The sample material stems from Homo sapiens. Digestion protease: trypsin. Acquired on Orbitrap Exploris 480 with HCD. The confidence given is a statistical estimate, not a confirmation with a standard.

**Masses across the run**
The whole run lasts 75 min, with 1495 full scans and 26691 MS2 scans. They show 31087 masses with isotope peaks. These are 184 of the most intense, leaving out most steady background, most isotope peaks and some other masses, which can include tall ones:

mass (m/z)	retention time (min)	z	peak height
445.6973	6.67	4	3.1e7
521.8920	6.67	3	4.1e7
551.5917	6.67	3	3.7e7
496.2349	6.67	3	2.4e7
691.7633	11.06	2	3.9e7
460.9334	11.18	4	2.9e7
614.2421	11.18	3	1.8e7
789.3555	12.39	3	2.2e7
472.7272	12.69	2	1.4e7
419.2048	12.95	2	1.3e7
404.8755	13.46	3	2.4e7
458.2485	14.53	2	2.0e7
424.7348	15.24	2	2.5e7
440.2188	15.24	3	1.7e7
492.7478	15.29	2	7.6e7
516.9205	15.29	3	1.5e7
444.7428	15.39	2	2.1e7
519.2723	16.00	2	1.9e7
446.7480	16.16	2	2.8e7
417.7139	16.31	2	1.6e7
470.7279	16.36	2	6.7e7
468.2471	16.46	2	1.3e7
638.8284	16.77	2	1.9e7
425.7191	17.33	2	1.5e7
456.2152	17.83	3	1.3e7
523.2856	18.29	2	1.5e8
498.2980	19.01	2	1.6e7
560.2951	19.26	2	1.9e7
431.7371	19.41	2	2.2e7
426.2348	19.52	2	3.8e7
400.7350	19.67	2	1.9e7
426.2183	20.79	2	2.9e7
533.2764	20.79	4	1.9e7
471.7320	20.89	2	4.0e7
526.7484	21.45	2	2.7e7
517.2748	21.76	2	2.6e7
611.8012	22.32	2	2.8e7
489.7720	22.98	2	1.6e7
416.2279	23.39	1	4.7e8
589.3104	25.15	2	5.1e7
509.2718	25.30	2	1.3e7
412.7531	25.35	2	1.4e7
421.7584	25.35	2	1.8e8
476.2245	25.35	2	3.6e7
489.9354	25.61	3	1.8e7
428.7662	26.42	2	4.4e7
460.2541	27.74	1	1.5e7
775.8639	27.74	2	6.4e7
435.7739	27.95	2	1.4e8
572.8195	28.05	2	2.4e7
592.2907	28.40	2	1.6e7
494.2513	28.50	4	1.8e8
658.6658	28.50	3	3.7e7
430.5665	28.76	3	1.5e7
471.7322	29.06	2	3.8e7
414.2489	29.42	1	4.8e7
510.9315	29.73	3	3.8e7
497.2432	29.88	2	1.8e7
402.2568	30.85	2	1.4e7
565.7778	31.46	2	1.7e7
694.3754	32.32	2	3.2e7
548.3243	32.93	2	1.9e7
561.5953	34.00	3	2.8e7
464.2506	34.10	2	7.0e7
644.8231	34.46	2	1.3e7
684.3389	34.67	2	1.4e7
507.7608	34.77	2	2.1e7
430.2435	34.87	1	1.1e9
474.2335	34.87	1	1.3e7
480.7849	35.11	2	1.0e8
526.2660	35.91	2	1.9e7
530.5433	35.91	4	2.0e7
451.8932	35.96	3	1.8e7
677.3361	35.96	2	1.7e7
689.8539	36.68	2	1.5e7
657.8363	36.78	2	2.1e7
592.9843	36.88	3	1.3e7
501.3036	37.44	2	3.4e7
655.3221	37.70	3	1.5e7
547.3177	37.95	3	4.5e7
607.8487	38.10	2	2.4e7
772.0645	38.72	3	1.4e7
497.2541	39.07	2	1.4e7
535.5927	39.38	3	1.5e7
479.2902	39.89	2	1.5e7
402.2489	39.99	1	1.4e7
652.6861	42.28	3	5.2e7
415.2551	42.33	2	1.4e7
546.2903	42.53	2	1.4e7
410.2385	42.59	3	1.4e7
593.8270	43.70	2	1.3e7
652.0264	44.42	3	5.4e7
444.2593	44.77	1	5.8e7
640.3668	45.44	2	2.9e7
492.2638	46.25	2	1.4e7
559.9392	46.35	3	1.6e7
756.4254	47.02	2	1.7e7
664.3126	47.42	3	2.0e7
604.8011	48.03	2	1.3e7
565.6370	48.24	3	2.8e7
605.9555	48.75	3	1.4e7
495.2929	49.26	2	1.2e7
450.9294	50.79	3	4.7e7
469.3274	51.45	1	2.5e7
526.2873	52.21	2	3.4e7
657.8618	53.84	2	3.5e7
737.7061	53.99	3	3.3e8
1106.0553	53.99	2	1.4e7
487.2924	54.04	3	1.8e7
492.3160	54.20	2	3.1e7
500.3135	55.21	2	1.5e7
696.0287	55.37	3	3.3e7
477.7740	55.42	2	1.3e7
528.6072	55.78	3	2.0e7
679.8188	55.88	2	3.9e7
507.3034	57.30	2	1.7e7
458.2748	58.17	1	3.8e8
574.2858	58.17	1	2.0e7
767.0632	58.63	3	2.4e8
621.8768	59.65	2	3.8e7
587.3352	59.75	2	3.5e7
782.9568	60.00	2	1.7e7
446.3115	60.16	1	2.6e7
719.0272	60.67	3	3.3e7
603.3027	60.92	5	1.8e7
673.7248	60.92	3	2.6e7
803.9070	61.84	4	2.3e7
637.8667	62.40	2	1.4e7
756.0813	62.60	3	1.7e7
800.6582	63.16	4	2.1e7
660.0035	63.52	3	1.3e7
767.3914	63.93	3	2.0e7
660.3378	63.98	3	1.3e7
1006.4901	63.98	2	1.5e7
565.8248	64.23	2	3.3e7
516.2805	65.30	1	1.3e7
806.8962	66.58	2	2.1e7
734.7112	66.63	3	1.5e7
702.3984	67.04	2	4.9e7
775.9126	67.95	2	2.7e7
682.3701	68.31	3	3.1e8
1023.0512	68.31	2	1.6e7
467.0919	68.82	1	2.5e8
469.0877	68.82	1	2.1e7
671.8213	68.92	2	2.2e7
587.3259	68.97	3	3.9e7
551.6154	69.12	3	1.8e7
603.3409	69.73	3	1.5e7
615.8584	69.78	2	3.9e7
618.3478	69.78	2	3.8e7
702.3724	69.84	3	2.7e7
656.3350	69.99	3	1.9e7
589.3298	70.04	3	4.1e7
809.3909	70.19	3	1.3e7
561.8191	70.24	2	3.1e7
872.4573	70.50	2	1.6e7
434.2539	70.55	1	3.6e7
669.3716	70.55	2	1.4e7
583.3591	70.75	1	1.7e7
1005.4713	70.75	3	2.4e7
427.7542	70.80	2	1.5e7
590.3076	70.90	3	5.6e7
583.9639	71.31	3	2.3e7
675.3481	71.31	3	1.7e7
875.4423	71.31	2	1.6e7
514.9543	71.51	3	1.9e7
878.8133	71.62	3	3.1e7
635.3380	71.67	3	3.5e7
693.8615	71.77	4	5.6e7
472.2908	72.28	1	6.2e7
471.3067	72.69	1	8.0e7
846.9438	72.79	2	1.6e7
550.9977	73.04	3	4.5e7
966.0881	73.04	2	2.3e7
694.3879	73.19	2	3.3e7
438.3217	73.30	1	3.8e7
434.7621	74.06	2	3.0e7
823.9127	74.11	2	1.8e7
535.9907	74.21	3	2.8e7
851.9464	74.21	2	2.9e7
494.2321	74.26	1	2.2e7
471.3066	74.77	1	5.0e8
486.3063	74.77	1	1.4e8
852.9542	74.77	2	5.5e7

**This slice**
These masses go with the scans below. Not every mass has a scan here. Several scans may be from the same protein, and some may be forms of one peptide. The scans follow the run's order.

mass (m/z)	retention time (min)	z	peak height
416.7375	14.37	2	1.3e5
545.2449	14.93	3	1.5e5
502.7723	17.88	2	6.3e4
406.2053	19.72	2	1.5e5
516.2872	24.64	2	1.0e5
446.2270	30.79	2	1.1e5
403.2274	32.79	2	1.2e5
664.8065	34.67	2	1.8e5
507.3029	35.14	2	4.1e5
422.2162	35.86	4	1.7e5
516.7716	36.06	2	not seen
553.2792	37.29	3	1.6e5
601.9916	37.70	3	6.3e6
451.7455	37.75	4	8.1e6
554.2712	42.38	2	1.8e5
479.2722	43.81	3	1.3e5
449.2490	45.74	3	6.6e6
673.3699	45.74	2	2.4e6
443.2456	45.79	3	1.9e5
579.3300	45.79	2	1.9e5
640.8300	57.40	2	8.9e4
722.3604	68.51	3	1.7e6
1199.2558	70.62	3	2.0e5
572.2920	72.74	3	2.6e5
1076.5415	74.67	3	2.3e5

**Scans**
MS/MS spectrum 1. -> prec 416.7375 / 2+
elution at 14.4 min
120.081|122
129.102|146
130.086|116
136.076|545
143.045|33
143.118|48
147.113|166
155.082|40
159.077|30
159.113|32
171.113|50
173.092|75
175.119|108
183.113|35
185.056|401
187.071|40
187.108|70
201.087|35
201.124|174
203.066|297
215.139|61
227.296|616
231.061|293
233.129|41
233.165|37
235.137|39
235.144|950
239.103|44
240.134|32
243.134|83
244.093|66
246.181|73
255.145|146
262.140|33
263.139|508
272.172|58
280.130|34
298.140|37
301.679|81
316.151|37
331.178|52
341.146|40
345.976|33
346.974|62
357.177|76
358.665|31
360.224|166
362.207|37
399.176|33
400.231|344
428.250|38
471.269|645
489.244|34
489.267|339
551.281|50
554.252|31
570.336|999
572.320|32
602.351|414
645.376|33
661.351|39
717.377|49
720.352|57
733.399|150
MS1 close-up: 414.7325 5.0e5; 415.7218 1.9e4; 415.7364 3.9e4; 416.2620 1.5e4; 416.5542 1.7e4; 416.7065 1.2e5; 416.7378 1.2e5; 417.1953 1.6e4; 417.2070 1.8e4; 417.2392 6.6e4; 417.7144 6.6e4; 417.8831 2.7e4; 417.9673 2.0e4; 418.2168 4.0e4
Peak annotations:
136.076	imm. Y
143.118	internal VA-28
171.113	internal VA
175.119	y1
235.144	a2
255.145	y2-17
263.139	b2
272.172	y2
362.207	b3
400.231	y4
471.269	y5
570.336	y6
733.399	y7
Likeliest peptide: VYVAGAPR
Conf.: confident, 99%

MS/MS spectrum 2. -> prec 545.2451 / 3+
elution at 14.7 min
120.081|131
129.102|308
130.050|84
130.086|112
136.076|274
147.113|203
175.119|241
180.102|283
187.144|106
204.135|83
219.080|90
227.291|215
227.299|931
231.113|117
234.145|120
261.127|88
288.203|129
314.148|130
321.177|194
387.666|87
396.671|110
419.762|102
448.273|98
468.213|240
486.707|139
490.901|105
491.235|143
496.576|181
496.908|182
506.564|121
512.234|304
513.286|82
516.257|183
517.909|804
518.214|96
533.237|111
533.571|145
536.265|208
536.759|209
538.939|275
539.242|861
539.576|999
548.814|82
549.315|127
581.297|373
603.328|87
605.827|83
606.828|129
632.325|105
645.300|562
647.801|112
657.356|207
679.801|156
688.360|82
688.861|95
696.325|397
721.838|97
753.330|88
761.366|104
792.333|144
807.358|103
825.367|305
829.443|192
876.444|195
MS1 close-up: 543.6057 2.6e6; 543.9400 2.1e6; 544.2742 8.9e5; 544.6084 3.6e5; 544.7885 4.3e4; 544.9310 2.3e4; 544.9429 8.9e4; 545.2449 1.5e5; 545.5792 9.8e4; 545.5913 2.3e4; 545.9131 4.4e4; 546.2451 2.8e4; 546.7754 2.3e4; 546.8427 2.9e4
Peak annotations:
120.081	imm. F
129.102	y1-18
130.086	y1-17
147.113	y1
234.145	y2
261.127	internal LM(+15.99)
321.177	y3
396.671	b6-17^2
468.213	y4
486.707	y8^2
516.257	b4-17
518.214	b8-18^2
539.242	prec-18^3
539.576	prec-17^3
581.297	y5
632.325	y6-64
645.300	b5-17
647.801	y11-64^2
679.801	y11^2
696.325	y6
753.330	y12^2
761.366	y7-64
792.333	b6-17
807.358	y7-18
825.367	y7
Likeliest peptide: QFRTEM(+15.99)EDLM(+15.99)SSK
Conf.: confident, 99%

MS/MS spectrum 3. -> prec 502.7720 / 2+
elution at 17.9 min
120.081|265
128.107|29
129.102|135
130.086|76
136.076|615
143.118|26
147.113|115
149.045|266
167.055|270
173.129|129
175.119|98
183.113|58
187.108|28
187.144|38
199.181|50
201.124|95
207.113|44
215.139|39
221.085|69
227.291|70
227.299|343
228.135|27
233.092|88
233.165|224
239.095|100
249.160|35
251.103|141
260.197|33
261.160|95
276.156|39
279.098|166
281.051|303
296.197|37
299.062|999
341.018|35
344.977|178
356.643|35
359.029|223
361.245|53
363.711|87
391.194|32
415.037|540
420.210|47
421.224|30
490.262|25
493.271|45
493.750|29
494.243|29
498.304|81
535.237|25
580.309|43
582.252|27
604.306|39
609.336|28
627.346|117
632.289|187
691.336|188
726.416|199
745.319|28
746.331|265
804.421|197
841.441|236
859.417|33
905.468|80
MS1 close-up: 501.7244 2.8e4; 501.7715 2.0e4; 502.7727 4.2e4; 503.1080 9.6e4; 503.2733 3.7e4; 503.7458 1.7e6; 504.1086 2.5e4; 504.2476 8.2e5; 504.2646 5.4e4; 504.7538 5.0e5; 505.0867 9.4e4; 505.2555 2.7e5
Peak annotations:
173.129	a2
175.119	y1
183.113	b2-18
201.124	b2
296.197	b3-18
391.194	y3
490.262	y4
604.306	y5
691.336	y6
804.421	y7
905.468	y8
Likeliest peptide: VTLSNVSER
Conf.: fairly confident, 90%
Likely co-fragmented peptide: FLNPDGSEK/2 at m/z 503.75, with y1 147.113, b2 261.160, y2 276.156, y4 420.210, y5 535.237, y6 632.289, y7 746.331, y8 859.417

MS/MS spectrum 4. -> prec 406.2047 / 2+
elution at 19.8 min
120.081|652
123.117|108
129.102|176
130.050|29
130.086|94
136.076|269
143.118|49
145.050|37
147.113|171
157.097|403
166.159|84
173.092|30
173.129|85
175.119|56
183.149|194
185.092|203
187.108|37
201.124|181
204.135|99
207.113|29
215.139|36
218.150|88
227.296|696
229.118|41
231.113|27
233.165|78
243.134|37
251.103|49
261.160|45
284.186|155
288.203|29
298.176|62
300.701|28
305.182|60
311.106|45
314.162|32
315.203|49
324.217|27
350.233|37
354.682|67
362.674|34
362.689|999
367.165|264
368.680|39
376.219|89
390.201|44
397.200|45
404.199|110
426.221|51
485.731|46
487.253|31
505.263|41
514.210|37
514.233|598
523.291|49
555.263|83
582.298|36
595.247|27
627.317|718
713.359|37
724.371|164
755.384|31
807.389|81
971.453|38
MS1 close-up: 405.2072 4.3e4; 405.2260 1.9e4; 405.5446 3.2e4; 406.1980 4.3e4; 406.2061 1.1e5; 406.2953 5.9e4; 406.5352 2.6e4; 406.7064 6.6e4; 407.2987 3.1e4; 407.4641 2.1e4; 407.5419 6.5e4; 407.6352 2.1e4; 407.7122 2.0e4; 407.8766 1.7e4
Peak annotations:
120.081	imm. F
129.102	y1-18
130.086	y1-17
147.113	y1
157.097	a2
185.092	b2
187.108	y2-17
204.135	y2
233.165	internal LF-28
261.160	internal LF
298.176	b3
311.106	internal FM(+31.99)
314.162	y5^2
362.689	y6^2
367.165	y3
397.200	prec-18^2
514.233	y4
627.317	y5
724.371	y6
Likeliest peptide: SPLFM(+31.99)GK
Conf.: fairly confident, 90%

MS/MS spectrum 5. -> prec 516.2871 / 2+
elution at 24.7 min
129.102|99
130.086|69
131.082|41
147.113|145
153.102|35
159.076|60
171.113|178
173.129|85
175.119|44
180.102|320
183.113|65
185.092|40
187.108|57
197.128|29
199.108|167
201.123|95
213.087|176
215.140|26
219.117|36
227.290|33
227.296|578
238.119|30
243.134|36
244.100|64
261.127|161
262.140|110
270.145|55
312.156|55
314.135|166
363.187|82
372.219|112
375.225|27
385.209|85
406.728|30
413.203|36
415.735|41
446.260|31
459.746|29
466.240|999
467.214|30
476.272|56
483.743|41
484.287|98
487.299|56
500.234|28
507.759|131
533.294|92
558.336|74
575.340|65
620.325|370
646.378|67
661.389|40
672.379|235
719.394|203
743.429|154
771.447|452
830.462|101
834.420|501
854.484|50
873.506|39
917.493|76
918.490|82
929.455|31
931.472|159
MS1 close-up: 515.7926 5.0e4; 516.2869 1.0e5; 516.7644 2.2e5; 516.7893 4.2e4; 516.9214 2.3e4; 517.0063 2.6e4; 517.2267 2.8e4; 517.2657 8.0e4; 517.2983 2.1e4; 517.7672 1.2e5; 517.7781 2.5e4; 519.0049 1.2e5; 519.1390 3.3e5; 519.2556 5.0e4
Peak annotations:
175.119	y1
197.128	b2-64
261.127	b2
459.746	y8^2
484.287	prec-64^2
487.299	y4
558.336	y5
672.379	y6
771.447	y7
854.484	y8-64
918.490	y8
Likeliest peptide: IM(+15.99)VNAALQR
Conf.: fairly confident, 90%

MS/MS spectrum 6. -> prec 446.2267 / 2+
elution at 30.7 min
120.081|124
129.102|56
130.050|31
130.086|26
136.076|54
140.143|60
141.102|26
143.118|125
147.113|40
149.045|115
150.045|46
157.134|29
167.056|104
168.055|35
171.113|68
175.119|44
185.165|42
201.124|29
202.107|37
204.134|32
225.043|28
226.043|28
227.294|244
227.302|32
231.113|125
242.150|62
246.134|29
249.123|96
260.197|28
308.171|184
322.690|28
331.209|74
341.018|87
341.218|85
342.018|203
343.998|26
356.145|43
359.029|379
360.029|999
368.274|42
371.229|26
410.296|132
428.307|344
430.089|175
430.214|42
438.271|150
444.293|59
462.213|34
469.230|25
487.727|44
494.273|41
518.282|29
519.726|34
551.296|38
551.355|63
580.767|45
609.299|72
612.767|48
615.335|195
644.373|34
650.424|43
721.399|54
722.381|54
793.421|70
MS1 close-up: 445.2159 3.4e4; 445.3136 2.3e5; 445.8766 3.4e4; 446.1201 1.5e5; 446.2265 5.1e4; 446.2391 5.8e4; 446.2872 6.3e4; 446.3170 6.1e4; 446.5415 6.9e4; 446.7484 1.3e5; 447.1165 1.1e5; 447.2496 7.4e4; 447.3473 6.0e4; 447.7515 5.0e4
Peak annotations:
120.081	imm. F
129.102	y1-18
130.086	y1-17
147.113	y1
249.123	a2
260.197	y2
308.171	y5^2
371.229	y3-18
518.282	y4
615.335	y5
Likeliest peptide: EFPEELK
Conf.: fairly confident, 90%
Likely co-fragmented peptide: AGLVLPPPK/2 at m/z 446.29, with b3 242.150, b4 341.218, y4 438.271, b6 551.355, y6 650.424

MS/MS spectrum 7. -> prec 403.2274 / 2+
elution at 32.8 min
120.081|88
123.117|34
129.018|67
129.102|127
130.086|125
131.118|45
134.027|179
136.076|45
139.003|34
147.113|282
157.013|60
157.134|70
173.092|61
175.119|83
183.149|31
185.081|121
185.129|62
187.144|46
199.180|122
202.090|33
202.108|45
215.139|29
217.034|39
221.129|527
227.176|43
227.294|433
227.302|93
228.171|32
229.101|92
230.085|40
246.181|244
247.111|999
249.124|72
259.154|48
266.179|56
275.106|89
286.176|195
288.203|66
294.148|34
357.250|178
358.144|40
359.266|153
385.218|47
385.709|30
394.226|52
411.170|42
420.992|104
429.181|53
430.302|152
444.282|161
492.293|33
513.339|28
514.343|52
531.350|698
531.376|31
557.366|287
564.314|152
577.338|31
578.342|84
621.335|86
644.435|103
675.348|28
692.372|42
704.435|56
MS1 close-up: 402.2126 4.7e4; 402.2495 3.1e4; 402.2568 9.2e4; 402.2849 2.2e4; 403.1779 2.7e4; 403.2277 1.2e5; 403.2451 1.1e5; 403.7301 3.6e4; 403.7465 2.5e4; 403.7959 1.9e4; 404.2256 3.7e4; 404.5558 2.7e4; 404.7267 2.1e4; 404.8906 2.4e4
Peak annotations:
129.102	y1-18
130.086	y1-17
147.113	y1
358.144	b3-18
359.266	y3
394.226	prec-18^2
429.181	b4-18
430.302	y4
Likeliest peptide: M(+15.99)EVAVLK
Conf.: tentative, 50%

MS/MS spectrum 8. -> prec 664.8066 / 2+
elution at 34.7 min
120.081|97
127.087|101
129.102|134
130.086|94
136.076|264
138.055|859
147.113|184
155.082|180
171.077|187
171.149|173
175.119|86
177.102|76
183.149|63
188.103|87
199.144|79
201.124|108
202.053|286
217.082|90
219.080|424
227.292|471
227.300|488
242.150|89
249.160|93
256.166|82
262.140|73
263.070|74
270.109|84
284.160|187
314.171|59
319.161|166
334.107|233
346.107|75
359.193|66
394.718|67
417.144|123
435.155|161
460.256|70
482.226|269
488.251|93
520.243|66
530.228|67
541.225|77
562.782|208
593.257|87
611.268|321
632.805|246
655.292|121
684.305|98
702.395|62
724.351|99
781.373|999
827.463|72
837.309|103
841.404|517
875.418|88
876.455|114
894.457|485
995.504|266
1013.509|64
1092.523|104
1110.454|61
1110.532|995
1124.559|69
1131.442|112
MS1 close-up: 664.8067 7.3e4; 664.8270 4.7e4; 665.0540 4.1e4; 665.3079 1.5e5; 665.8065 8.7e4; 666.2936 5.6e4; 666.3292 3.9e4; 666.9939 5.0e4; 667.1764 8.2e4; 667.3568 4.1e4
Peak annotations:
129.102	y1-18
130.086	y1-17
136.076	imm. Y
147.113	y1
155.082	b2-64
217.082	internal DT
219.080	b2
262.140	y2
263.070	internal M(+15.99)D
270.109	b3-64
319.161	y3
334.107	b3
417.144	b4-18
435.155	b4
482.226	y4
530.228	b5-18
593.257	y5-18
611.268	y5
632.805	prec-64^2
724.351	y6
781.373	y7
876.455	y8-18
894.457	y8
995.504	y9
1092.523	y10-18
1110.532	y10
Likeliest peptide: AM(+15.99)DTLGIEYGDK
Conf.: confident, 99%

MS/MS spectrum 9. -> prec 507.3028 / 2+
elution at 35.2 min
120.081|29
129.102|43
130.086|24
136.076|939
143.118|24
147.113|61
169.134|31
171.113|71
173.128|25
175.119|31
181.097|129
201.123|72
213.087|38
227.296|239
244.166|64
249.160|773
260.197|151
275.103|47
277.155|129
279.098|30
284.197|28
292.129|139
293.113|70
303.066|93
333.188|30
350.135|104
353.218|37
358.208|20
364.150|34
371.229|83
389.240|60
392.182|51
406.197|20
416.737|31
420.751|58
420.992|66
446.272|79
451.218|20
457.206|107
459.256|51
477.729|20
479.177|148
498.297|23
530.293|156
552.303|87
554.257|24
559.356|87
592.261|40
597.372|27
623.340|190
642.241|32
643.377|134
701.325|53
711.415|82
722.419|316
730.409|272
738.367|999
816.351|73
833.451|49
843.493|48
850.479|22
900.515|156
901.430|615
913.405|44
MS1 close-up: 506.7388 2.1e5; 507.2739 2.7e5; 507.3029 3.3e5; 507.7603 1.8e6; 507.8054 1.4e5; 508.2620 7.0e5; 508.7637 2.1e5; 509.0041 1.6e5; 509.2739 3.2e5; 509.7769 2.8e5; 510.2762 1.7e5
Peak annotations:
129.102	y1-18
130.086	y1-17
143.118	a2
147.113	y1
171.113	b2
244.166	y2
284.197	b3
353.218	b4-18
358.208	y3
371.229	b4
459.256	y4
498.297	prec-18^2
530.293	y5
643.377	y6
730.409	y7
843.493	y8
900.515	y9
Likeliest peptide: LGLSLATNPK
Conf.: confident, 99%
Likely co-fragmented peptide: LYDAYELK/2 at m/z 507.76, with y2 260.197, b2 277.155, y3 389.240, b3 392.182, y4 552.303, y5 623.340, y6 738.367, y7 901.430

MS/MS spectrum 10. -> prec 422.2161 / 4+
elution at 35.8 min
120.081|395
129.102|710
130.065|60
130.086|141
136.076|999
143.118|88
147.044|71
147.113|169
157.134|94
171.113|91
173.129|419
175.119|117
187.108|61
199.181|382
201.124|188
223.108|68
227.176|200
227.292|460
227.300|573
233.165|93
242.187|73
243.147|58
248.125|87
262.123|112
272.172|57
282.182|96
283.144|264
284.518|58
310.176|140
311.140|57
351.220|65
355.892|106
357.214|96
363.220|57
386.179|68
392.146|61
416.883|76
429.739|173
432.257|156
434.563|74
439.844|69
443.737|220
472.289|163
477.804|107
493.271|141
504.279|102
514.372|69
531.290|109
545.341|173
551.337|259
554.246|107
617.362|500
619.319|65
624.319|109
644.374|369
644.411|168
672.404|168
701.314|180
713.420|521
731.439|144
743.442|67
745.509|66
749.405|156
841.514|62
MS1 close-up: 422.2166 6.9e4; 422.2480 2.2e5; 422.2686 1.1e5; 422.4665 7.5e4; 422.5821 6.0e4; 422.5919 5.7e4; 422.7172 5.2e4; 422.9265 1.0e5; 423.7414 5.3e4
Peak annotations:
120.081	imm. F
129.102	y1-18
130.086	y1-17
136.076	imm. Y
147.113	y1
262.123	b4^2
310.176	y2
386.179	b3
392.146	internal FDE
443.737	b7^2
493.271	b8^2
554.246	y4
624.319	b10^2
701.314	y5
749.405	b6
Likeliest peptide: N(+0.98)RNHLLHVFDEYK
Conf.: tentative, 60%
Close rivals: NRN(+0.98)HLLHVFDEYK (doubtful, 35%)
The peaks do not settle the modification site.

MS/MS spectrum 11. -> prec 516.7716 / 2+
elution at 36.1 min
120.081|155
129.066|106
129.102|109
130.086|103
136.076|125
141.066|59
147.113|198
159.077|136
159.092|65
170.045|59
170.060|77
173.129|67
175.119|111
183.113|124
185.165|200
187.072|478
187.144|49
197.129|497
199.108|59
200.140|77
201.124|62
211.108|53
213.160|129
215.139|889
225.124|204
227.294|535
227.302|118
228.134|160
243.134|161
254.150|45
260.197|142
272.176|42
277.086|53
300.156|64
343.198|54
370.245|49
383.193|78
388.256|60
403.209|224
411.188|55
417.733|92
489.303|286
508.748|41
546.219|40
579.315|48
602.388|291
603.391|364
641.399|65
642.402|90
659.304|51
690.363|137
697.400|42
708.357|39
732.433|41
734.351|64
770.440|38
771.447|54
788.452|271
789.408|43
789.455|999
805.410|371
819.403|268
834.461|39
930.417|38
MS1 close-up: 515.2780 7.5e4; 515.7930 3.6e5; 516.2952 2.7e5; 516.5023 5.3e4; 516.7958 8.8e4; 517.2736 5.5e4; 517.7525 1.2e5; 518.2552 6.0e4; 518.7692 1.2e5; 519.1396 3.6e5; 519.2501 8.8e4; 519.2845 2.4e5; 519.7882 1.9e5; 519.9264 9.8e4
Peak annotations:
120.081	imm. F
129.102	y1-18
130.086	y1-17
147.113	y1
200.140	a2
211.108	b2-17
228.134	b2
260.197	y2
403.209	y7^2
579.315	y5
708.357	y6
805.410	y7
Likeliest peptide: INPEDGFIK
Conf.: confident, 99%

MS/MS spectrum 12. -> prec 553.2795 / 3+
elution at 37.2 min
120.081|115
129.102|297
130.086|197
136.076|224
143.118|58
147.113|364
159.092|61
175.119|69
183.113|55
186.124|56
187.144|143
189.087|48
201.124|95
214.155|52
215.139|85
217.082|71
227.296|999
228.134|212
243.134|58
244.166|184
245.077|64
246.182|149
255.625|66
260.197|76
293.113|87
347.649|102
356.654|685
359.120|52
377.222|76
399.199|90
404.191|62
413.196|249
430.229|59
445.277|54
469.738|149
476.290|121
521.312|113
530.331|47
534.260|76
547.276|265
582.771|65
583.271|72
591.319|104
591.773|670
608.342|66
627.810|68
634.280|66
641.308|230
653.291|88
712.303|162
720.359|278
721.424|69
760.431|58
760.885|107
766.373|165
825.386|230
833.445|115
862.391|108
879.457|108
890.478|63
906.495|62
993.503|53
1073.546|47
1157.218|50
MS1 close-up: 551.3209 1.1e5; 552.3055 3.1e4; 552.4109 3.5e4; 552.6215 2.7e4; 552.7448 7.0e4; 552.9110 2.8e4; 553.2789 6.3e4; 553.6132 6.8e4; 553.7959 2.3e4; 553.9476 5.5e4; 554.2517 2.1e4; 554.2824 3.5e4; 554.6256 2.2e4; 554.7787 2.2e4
Peak annotations:
129.102	y1-18
130.086	y1-17
147.113	y1
215.139	internal IE-28
217.082	internal ED-28
243.134	internal IE
245.077	internal ED
246.182	y2
255.625	b4^2
347.649	b6-18^2
356.654	b6^2
377.222	y3
404.191	b7-18^2
413.196	b7^2
469.738	b8^2
476.290	y4
534.260	b9^2
547.276	prec-18^3
582.771	b10-18^2
583.271	b10-18^2 iso1
591.319	y5
591.773	b10^2
641.308	b11^2
712.303	b6
720.359	y6
760.885	y13^2
825.386	b7
833.445	y7
Likeliest peptide: HTRDSDIIEDVMVK
Conf.: confident, 99%

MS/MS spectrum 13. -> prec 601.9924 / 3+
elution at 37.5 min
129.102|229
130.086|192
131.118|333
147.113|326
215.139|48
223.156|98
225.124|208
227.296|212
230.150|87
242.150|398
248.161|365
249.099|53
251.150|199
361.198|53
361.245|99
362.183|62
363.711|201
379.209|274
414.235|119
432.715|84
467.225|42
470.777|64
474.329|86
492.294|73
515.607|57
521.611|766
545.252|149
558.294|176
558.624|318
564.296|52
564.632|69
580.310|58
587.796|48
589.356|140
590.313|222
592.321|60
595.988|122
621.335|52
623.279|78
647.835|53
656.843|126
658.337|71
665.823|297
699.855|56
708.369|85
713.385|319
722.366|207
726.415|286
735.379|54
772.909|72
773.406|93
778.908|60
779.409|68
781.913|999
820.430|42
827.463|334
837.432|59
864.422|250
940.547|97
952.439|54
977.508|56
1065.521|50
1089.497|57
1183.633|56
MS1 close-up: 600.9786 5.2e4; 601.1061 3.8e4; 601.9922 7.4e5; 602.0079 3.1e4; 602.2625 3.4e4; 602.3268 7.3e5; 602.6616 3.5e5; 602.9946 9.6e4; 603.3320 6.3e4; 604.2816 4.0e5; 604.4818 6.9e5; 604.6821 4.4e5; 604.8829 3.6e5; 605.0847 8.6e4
Peak annotations:
129.102	y1-18
130.086	y1-17
147.113	y1
215.139	internal LT
223.156	internal HL-28
225.124	b2-17
230.150	y2-18
242.150	b2
248.161	y2
251.150	internal HL
361.198	b3-18
361.245	y3
362.183	b3-17
363.711	y6^2
379.209	b3
414.235	y7^2
432.715	b7^2
467.225	internal LTHD
470.777	y8^2
474.329	y4
492.294	b4
521.611	y13^3
564.296	y14^3
564.632	y14^3 iso1
589.356	y5
592.321	y10^2
595.988	prec-18^3
621.335	b5
647.835	y11-18^2
656.843	y11^2
665.823	b11^2
713.385	y12^2
722.366	b12^2
726.415	y6
735.379	b6
772.909	y13-18^2
773.406	y13-17^2
778.908	b13^2
779.409	b13^2 iso1
781.913	y13^2
820.430	b14-18^2
827.463	y7
837.432	y14-17^2
864.422	b7
940.547	y8
977.508	b8
1183.633	y10
Likeliest peptide: LQHLENELTHDIITK
Conf.: confident, 99%

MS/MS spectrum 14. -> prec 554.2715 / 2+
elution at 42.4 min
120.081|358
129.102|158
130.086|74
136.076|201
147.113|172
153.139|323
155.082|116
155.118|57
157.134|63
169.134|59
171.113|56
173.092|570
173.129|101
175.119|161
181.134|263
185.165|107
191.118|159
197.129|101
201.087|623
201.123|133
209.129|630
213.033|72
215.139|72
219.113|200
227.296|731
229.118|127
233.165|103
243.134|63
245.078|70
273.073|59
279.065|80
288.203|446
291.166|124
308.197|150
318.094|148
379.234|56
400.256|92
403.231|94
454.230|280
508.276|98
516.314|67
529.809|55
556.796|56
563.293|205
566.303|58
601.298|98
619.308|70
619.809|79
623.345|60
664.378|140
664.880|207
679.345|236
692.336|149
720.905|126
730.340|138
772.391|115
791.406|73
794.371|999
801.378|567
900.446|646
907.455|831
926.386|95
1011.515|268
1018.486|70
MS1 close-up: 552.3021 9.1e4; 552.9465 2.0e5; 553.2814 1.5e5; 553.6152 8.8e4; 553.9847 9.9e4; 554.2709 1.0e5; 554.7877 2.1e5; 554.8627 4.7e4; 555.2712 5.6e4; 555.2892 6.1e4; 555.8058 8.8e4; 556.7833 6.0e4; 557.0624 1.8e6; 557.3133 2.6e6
Peak annotations:
173.092	a2
175.119	y1
201.087	b2
288.203	y2
403.231	y3
454.230	y7^2
516.314	y4
679.345	y5
794.371	y6
907.455	y7
1018.486	y8-18
Likeliest peptide: AEIDM(+31.99)LDIR
Conf.: fairly confident, 90%

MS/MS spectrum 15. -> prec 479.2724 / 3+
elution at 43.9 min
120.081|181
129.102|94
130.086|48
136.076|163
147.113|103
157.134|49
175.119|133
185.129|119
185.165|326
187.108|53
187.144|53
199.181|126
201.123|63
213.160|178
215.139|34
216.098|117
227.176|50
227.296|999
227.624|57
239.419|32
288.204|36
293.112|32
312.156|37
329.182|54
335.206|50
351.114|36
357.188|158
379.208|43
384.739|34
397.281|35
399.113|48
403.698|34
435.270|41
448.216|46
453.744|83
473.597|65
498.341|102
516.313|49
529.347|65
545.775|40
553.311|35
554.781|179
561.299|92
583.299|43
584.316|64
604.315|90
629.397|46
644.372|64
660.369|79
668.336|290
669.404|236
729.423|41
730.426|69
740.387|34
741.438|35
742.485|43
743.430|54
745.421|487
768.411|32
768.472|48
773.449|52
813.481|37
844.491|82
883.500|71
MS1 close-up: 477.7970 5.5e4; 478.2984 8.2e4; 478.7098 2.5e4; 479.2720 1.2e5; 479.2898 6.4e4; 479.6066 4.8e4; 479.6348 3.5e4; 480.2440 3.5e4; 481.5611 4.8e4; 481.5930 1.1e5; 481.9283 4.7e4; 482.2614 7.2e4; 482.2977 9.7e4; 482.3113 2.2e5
Peak annotations:
175.119	y1
227.624	b4^2
335.206	y6^2
357.188	b3
384.739	y7^2
473.597	prec-17^3
553.311	b5
668.336	b6
669.404	y6
768.472	y7
883.500	y8
Likeliest peptide: REAPVDVLT(-18.01)QIGR
Conf.: leaning, 80%

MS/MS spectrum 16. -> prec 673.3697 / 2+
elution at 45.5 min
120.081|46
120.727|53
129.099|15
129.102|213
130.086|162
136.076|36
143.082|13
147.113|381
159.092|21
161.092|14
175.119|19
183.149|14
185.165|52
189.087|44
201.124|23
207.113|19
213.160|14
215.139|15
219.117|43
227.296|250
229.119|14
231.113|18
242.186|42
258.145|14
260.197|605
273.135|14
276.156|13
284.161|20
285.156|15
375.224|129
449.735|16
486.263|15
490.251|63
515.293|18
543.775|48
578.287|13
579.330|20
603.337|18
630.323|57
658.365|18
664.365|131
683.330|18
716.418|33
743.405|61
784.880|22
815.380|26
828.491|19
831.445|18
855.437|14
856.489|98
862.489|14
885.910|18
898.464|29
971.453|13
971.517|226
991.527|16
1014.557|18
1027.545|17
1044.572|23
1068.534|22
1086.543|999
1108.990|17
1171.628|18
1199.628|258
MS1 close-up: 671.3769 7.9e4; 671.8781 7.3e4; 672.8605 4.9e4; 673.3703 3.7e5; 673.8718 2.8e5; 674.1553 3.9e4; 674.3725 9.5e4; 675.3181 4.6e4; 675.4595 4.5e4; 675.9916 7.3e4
Peak annotations:
129.102	y1-18
130.086	y1-17
147.113	y1
161.092	a2
189.087	b2
201.124	internal DL-28
215.139	internal TI
229.119	internal DL
242.186	y2-18
260.197	y2
284.161	b3-18
375.224	y3
486.263	b9^2
490.251	y4
515.293	b5
543.775	b10^2
579.330	y10^2
603.337	y5
630.323	b6
664.365	prec-18^2
716.418	y6
743.405	b7
828.491	a8
831.445	y7
856.489	b8
971.517	b9
1027.545	y9-17
1044.572	y9
1068.534	b10-18
1086.543	b10
1171.628	a11
1199.628	b11
Likeliest peptide: STIGRDLIDDLK
Conf.: confident, 99%

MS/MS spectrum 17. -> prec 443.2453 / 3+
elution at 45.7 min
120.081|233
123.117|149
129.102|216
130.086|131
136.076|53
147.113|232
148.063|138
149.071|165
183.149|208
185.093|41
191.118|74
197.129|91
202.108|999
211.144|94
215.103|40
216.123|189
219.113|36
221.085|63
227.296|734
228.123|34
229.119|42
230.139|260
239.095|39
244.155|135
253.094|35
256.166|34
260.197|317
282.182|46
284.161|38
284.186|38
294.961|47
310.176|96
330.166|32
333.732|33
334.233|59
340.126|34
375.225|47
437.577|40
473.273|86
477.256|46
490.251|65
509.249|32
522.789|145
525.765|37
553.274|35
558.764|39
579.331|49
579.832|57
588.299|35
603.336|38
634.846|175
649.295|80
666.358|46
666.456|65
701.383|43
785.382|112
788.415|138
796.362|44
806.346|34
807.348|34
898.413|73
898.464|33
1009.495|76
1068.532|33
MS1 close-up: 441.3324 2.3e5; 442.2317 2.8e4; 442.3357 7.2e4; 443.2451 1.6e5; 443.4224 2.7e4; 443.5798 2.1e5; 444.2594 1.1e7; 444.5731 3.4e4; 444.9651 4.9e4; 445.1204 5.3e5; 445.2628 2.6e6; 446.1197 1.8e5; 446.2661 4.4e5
Peak annotations:
129.102	y1-18
130.086	y1-17
147.113	y1
256.166	a3
260.197	y2
284.161	b3
375.225	y3
477.256	b9^2
490.251	y4
522.789	y9^2
525.765	b10-18^2
579.331	y10^2
579.832	y10^2 iso1
603.336	y5
1068.532	b10
Likeliest peptide: ST(-18.01)IGRDLIDDLK
Conf.: tentative, 45%
Close rivals: S(-18.01)TIGRDLIDDLK (tentative, 40%)
The peaks do not settle the modification site.

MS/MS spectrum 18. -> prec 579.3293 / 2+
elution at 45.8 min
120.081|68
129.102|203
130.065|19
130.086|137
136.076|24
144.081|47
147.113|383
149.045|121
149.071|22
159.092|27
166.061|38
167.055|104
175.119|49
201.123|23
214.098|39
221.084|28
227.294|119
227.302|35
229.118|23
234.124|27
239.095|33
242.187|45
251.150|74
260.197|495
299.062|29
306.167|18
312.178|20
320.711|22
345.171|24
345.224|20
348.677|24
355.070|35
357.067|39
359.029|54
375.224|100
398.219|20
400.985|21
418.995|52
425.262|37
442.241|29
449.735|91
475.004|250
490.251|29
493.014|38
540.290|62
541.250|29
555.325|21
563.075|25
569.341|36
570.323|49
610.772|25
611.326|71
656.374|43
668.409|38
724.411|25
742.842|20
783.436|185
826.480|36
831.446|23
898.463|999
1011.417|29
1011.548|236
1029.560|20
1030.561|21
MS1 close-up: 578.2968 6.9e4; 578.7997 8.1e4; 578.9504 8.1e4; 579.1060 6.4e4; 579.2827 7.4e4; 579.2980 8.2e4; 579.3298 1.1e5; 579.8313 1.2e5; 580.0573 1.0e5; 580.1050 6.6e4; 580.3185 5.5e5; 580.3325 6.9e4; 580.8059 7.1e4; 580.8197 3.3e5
Compared with scan 16, the neutral mass is about 188.08 Da lighter. The peaks in common include scan 16's y1, y2, y3, y4 and y7. Shifted by that mass: scan 16's b6 to 442.241 (b4 here), b7 to 555.325 (b5 here), b8 to 668.409 (b6 here), b9 to 783.436 (b7 here), b10 to 898.463 (b8 here).
Peak annotations:
129.102	y1-18
130.086	y1-17
147.113	y1
201.123	internal DL-28
229.118	internal DL
242.187	y2-18
260.197	y2
375.224	y3
442.241	b4
449.735	b8^2
490.251	y4
555.325	b5
570.323	prec-18^2
668.409	b6
783.436	b7
831.446	y7
898.463	b8
1011.548	b9
Likeliest peptide: IGRDLIDDLK
Conf.: confident, 99%

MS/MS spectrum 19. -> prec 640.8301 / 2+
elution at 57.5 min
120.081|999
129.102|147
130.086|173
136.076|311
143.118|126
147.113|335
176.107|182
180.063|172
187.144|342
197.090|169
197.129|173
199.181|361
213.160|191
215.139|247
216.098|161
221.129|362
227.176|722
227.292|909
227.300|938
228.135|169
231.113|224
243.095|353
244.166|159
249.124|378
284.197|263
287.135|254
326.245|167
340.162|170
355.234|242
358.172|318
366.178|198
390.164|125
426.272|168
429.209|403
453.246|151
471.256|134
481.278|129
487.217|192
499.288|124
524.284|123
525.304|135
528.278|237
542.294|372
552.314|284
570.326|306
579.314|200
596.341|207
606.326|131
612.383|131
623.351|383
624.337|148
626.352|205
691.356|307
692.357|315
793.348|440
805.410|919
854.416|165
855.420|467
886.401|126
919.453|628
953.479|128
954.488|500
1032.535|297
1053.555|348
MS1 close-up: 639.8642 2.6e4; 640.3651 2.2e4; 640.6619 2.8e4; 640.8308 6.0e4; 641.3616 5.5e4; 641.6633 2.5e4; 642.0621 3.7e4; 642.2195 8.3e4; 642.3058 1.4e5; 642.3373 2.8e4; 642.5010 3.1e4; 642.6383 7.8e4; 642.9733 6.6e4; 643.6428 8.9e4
Relative to scan 11, this peptide measures about 248.12 Da heavier. The peaks in common include that scan's y1, y5 and y7.
Peak annotations:
120.081	imm. F
129.102	y1-18
130.086	y1-17
147.113	y1
221.129	a2
231.113	b2-18
249.124	b2
579.314	y5
805.410	y7
919.453	y8
1032.535	y9
Likeliest peptide: FTINPEDGFIK
Conf.: confident, 99%

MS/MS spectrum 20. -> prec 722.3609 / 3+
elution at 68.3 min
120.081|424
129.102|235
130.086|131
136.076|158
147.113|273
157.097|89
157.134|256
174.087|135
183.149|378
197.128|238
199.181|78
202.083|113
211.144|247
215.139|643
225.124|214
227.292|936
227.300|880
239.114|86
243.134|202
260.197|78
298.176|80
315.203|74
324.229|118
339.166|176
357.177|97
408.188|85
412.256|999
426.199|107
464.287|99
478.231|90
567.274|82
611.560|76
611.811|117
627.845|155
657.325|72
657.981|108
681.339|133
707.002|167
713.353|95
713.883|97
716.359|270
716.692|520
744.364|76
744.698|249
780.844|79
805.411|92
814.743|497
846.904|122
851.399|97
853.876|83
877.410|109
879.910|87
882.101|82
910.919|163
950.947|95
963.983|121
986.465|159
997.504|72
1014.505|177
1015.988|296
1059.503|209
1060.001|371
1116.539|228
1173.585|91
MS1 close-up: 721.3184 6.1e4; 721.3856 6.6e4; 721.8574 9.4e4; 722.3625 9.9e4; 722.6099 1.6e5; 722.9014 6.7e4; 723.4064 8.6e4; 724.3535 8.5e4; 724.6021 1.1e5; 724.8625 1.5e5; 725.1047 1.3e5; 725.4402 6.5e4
Compared with scan 11, this peptide measures about 1132.53 Da heavier. Recurring here: that scan's y1, y2 and y7.
Peak annotations:
120.081	imm. F
129.102	y1-18
130.086	y1-17
147.113	y1
239.114	b2
260.197	y2
464.287	y4
567.274	b9^2
716.359	prec-18^3
716.692	prec-17^3
805.411	y7
851.399	b14^2
879.910	b15^2
963.983	y16^2
1014.505	y17^2
Likeliest peptide: HTDLDRFFTINPEDGFIK
Conf.: fairly confident, 90%
Likely co-fragmented peptide: ELNSPILFAFSHLESSDGEAGRDPPAK/4 at m/z 721.86, with b2 243.134, y3 315.203, b3 357.177, y4 412.256, y10 997.504

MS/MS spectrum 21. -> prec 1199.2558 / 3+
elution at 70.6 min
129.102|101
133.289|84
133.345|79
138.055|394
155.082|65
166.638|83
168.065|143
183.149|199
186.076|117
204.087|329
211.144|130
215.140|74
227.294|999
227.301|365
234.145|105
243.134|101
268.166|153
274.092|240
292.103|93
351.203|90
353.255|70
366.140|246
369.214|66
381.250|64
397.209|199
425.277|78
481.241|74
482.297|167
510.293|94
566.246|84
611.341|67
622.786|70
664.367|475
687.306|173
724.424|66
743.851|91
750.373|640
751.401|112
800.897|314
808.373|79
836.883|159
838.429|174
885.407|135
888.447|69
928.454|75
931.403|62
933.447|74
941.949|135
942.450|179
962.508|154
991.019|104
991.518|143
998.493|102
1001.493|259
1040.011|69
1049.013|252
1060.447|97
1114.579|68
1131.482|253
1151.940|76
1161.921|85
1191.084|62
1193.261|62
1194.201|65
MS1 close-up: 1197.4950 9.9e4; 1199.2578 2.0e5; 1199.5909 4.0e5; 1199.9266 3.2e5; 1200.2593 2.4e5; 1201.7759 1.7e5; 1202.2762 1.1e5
Peak annotations:
129.102	y1-18
155.082	internal GP
183.149	internal PL-28
211.144	internal PL
215.140	internal IT
234.145	y2
243.134	internal LE
268.166	internal GPL
369.214	internal ITPG
381.250	internal GPLI
397.209	y3
425.277	internal PLIT
510.293	y4
566.246	b10^2
622.786	b11^2
664.367	y6
687.306	b12^2
743.851	b13^2
750.373	y15^2
751.401	y7
800.897	y16^2
808.373	b14^2
836.883	b15^2
838.429	y8
885.407	b16^2
931.403	b8
941.949	b17^2
942.450	b17^2 iso1
962.508	y19^2
991.019	y20^2
991.518	y20^2 iso1
998.493	b18^2
1001.493	y9
1040.011	b19-18^2
1049.013	b19^2
1060.447	b9
1114.579	y10
1131.482	b10
1193.261	prec-18^3
Likeliest peptide: KLDDQSEDEALELEGPLITPGSGSIYSSPGLYSK
Conf.: confident, 99%

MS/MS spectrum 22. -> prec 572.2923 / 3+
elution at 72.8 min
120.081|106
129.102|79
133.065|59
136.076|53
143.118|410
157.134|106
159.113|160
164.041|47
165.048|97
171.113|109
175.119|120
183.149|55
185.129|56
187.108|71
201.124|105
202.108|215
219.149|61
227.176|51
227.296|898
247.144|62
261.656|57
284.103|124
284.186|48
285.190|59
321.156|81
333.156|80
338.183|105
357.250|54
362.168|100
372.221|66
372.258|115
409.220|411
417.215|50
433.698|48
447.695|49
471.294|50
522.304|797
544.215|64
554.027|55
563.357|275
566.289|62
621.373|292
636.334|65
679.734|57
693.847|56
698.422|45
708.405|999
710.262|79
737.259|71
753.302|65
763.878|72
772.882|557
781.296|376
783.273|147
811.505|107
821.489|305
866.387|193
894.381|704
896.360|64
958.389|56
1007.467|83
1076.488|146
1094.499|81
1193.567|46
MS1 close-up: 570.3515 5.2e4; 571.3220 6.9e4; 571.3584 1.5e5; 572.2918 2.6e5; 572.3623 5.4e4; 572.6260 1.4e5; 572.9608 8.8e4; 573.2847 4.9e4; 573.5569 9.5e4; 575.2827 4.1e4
Peak annotations:
136.076	imm. Y
143.118	a2
157.134	internal AI-28
159.113	internal SV-28
171.113	b2
175.119	y1
185.129	internal AI
187.108	internal SV
201.124	internal IS
227.176	internal II
261.656	y4^2
321.156	y2-17
338.183	y2
409.220	y3
522.304	y4
566.289	prec-18^3
621.373	y5
636.334	y11^2
693.847	y12^2
708.405	y6
710.262	b7
753.302	a8
763.878	y14-18^2
772.882	y14^2
781.296	b8
821.489	y7
866.387	a9
894.381	b9
1007.467	b10
1076.488	b11-18
1094.499	b11
1193.567	b12
Likeliest peptide: GLGTDEDAIISVLAYR with a sodium ion in place of a proton (+21.982 Da); the site is not settled
Conf.: fairly confident, 90%

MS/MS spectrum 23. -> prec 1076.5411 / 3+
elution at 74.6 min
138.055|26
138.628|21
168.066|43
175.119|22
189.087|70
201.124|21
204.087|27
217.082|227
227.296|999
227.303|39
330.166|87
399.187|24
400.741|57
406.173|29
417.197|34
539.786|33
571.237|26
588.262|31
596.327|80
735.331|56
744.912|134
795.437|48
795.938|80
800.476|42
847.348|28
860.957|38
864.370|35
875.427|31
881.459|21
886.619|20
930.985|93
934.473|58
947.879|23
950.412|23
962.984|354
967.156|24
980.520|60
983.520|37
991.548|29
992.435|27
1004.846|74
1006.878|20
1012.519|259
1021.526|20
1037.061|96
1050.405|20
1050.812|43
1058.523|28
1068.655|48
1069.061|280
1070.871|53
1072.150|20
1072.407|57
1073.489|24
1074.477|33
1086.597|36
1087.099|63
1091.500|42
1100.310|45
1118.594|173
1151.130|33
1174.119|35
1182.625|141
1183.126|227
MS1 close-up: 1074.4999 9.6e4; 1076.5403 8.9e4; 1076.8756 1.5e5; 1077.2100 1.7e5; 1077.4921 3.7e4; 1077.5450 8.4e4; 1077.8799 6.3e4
Peak annotations:
175.119	y1
189.087	a2
201.124	internal LS
217.082	b2
330.166	b3
399.187	b4-18
400.741	y6^2
406.173	internal SGNF
417.197	b4
539.786	y8^2
571.237	b6-17
588.262	b6
596.327	y9^2
735.331	b7
744.912	y12^2
795.437	y13^2
795.938	y13^2 iso1
800.476	y6
847.348	b8-17
860.957	y14^2
864.370	b8
930.985	y16-64^2
934.473	y15^2
962.984	y16^2
980.520	y17-64^2
992.435	b9
1012.519	y17^2
1037.061	y18-64^2
1069.061	y18^2
1070.871	prec-17^3
1073.489	b10-18
1074.477	b10-17
1086.597	y19-64^2
1087.099	y19-64^2 iso1
1091.500	b10
1118.594	y19^2
1174.119	y20-17^2
1182.625	y20^2
1183.126	y20^2 iso1
Likeliest peptide: SELSGNFEQVIVGM(+15.99)MTPTVLYDVQELRR
Conf.: fairly confident, 85%
Close rivals: SELSGNFEQVIVGMM(+15.99)TPTVLYDVQELRR (doubtful, 10%)
The peaks do not settle the modification site.

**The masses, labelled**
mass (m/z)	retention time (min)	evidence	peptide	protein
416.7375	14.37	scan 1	VYVAGAPR	ITGA11
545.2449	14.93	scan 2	QFRTEM(+15.99)EDLM(+15.99)SSK	MYH9
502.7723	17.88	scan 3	VTLSNVSER	ITGA11
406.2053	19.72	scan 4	SPLFM(+31.99)GK	SERPINA1
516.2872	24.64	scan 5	IM(+15.99)VNAALQR	ITGA11
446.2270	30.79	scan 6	EFPEELK	ITGA11
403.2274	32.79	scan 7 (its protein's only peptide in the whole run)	M(+15.99)EVAVLK (only a guess)	TTBK1 (or a close relative), if the peptide is right (rests on one peptide)
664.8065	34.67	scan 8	AM(+15.99)DTLGIEYGDK	GNAO1
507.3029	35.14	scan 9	LGLSLATNPK	ITGA11
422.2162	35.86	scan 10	N(+0.98)RNHLLHVFDEYK (site uncertain)	ANXA4
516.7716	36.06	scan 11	INPEDGFIK	CDH11
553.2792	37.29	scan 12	HTRDSDIIEDVMVK	ENDOD1
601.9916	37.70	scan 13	LQHLENELTHDIITK	SERPINA1
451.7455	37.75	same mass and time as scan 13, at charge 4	LQHLENELTHDIITK	SERPINA1
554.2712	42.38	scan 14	AEIDM(+31.99)LDIR	ANXA4
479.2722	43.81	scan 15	REAPVDVLT(-18.01)QIGR (uncertain)	TMEM109, if the peptide is right
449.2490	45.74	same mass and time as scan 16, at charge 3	STIGRDLIDDLK	ANXA4
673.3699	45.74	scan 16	STIGRDLIDDLK	ANXA4
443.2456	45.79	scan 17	ST(-18.01)IGRDLIDDLK (site uncertain)	ANXA4
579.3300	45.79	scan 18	IGRDLIDDLK	ANXA4
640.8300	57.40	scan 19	FTINPEDGFIK	CDH11
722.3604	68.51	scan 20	HTDLDRFFTINPEDGFIK	CDH11
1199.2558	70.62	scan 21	KLDDQSEDEALELEGPLITPGSGSIYSSPGLYSK	FERMT2
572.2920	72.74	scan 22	GLGTDEDAIISVLAYR and a sodium ion in place of a proton (+21.982 Da), position not fixed by the fragments	ANXA4
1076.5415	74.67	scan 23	SELSGNFEQVIVGM(+15.99)MTPTVLYDVQELRR (site uncertain)	ANXA4

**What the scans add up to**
- Scans 1, 3, 5, 6 and 9: 5 peptides of Integrin alpha-11 (ITGA11, Q9UKX5). These scans cover residues 91-99, 105-114, 413-419, 440-447 and 1103-1111 of its 1188 residues.
- Scans 4 and 13: 2 peptides of Alpha-1-antitrypsin (SERPINA1, P01009). These scans cover residues 284-298 and 405-411 of its 418 residues.
- Scans 10, 14, 16, 17, 18, 22 and 23: 6 peptides of Annexin A4 (ANXA4, P09525). These scans cover residues 29-44, 58-97, 201-213 and 276-284 of its 319 residues.
- Scans 11, 19 and 20: 3 peptides of Cadherin-11 (CDH11, P55287). These scans cover residues 424-441 of its 796 residues.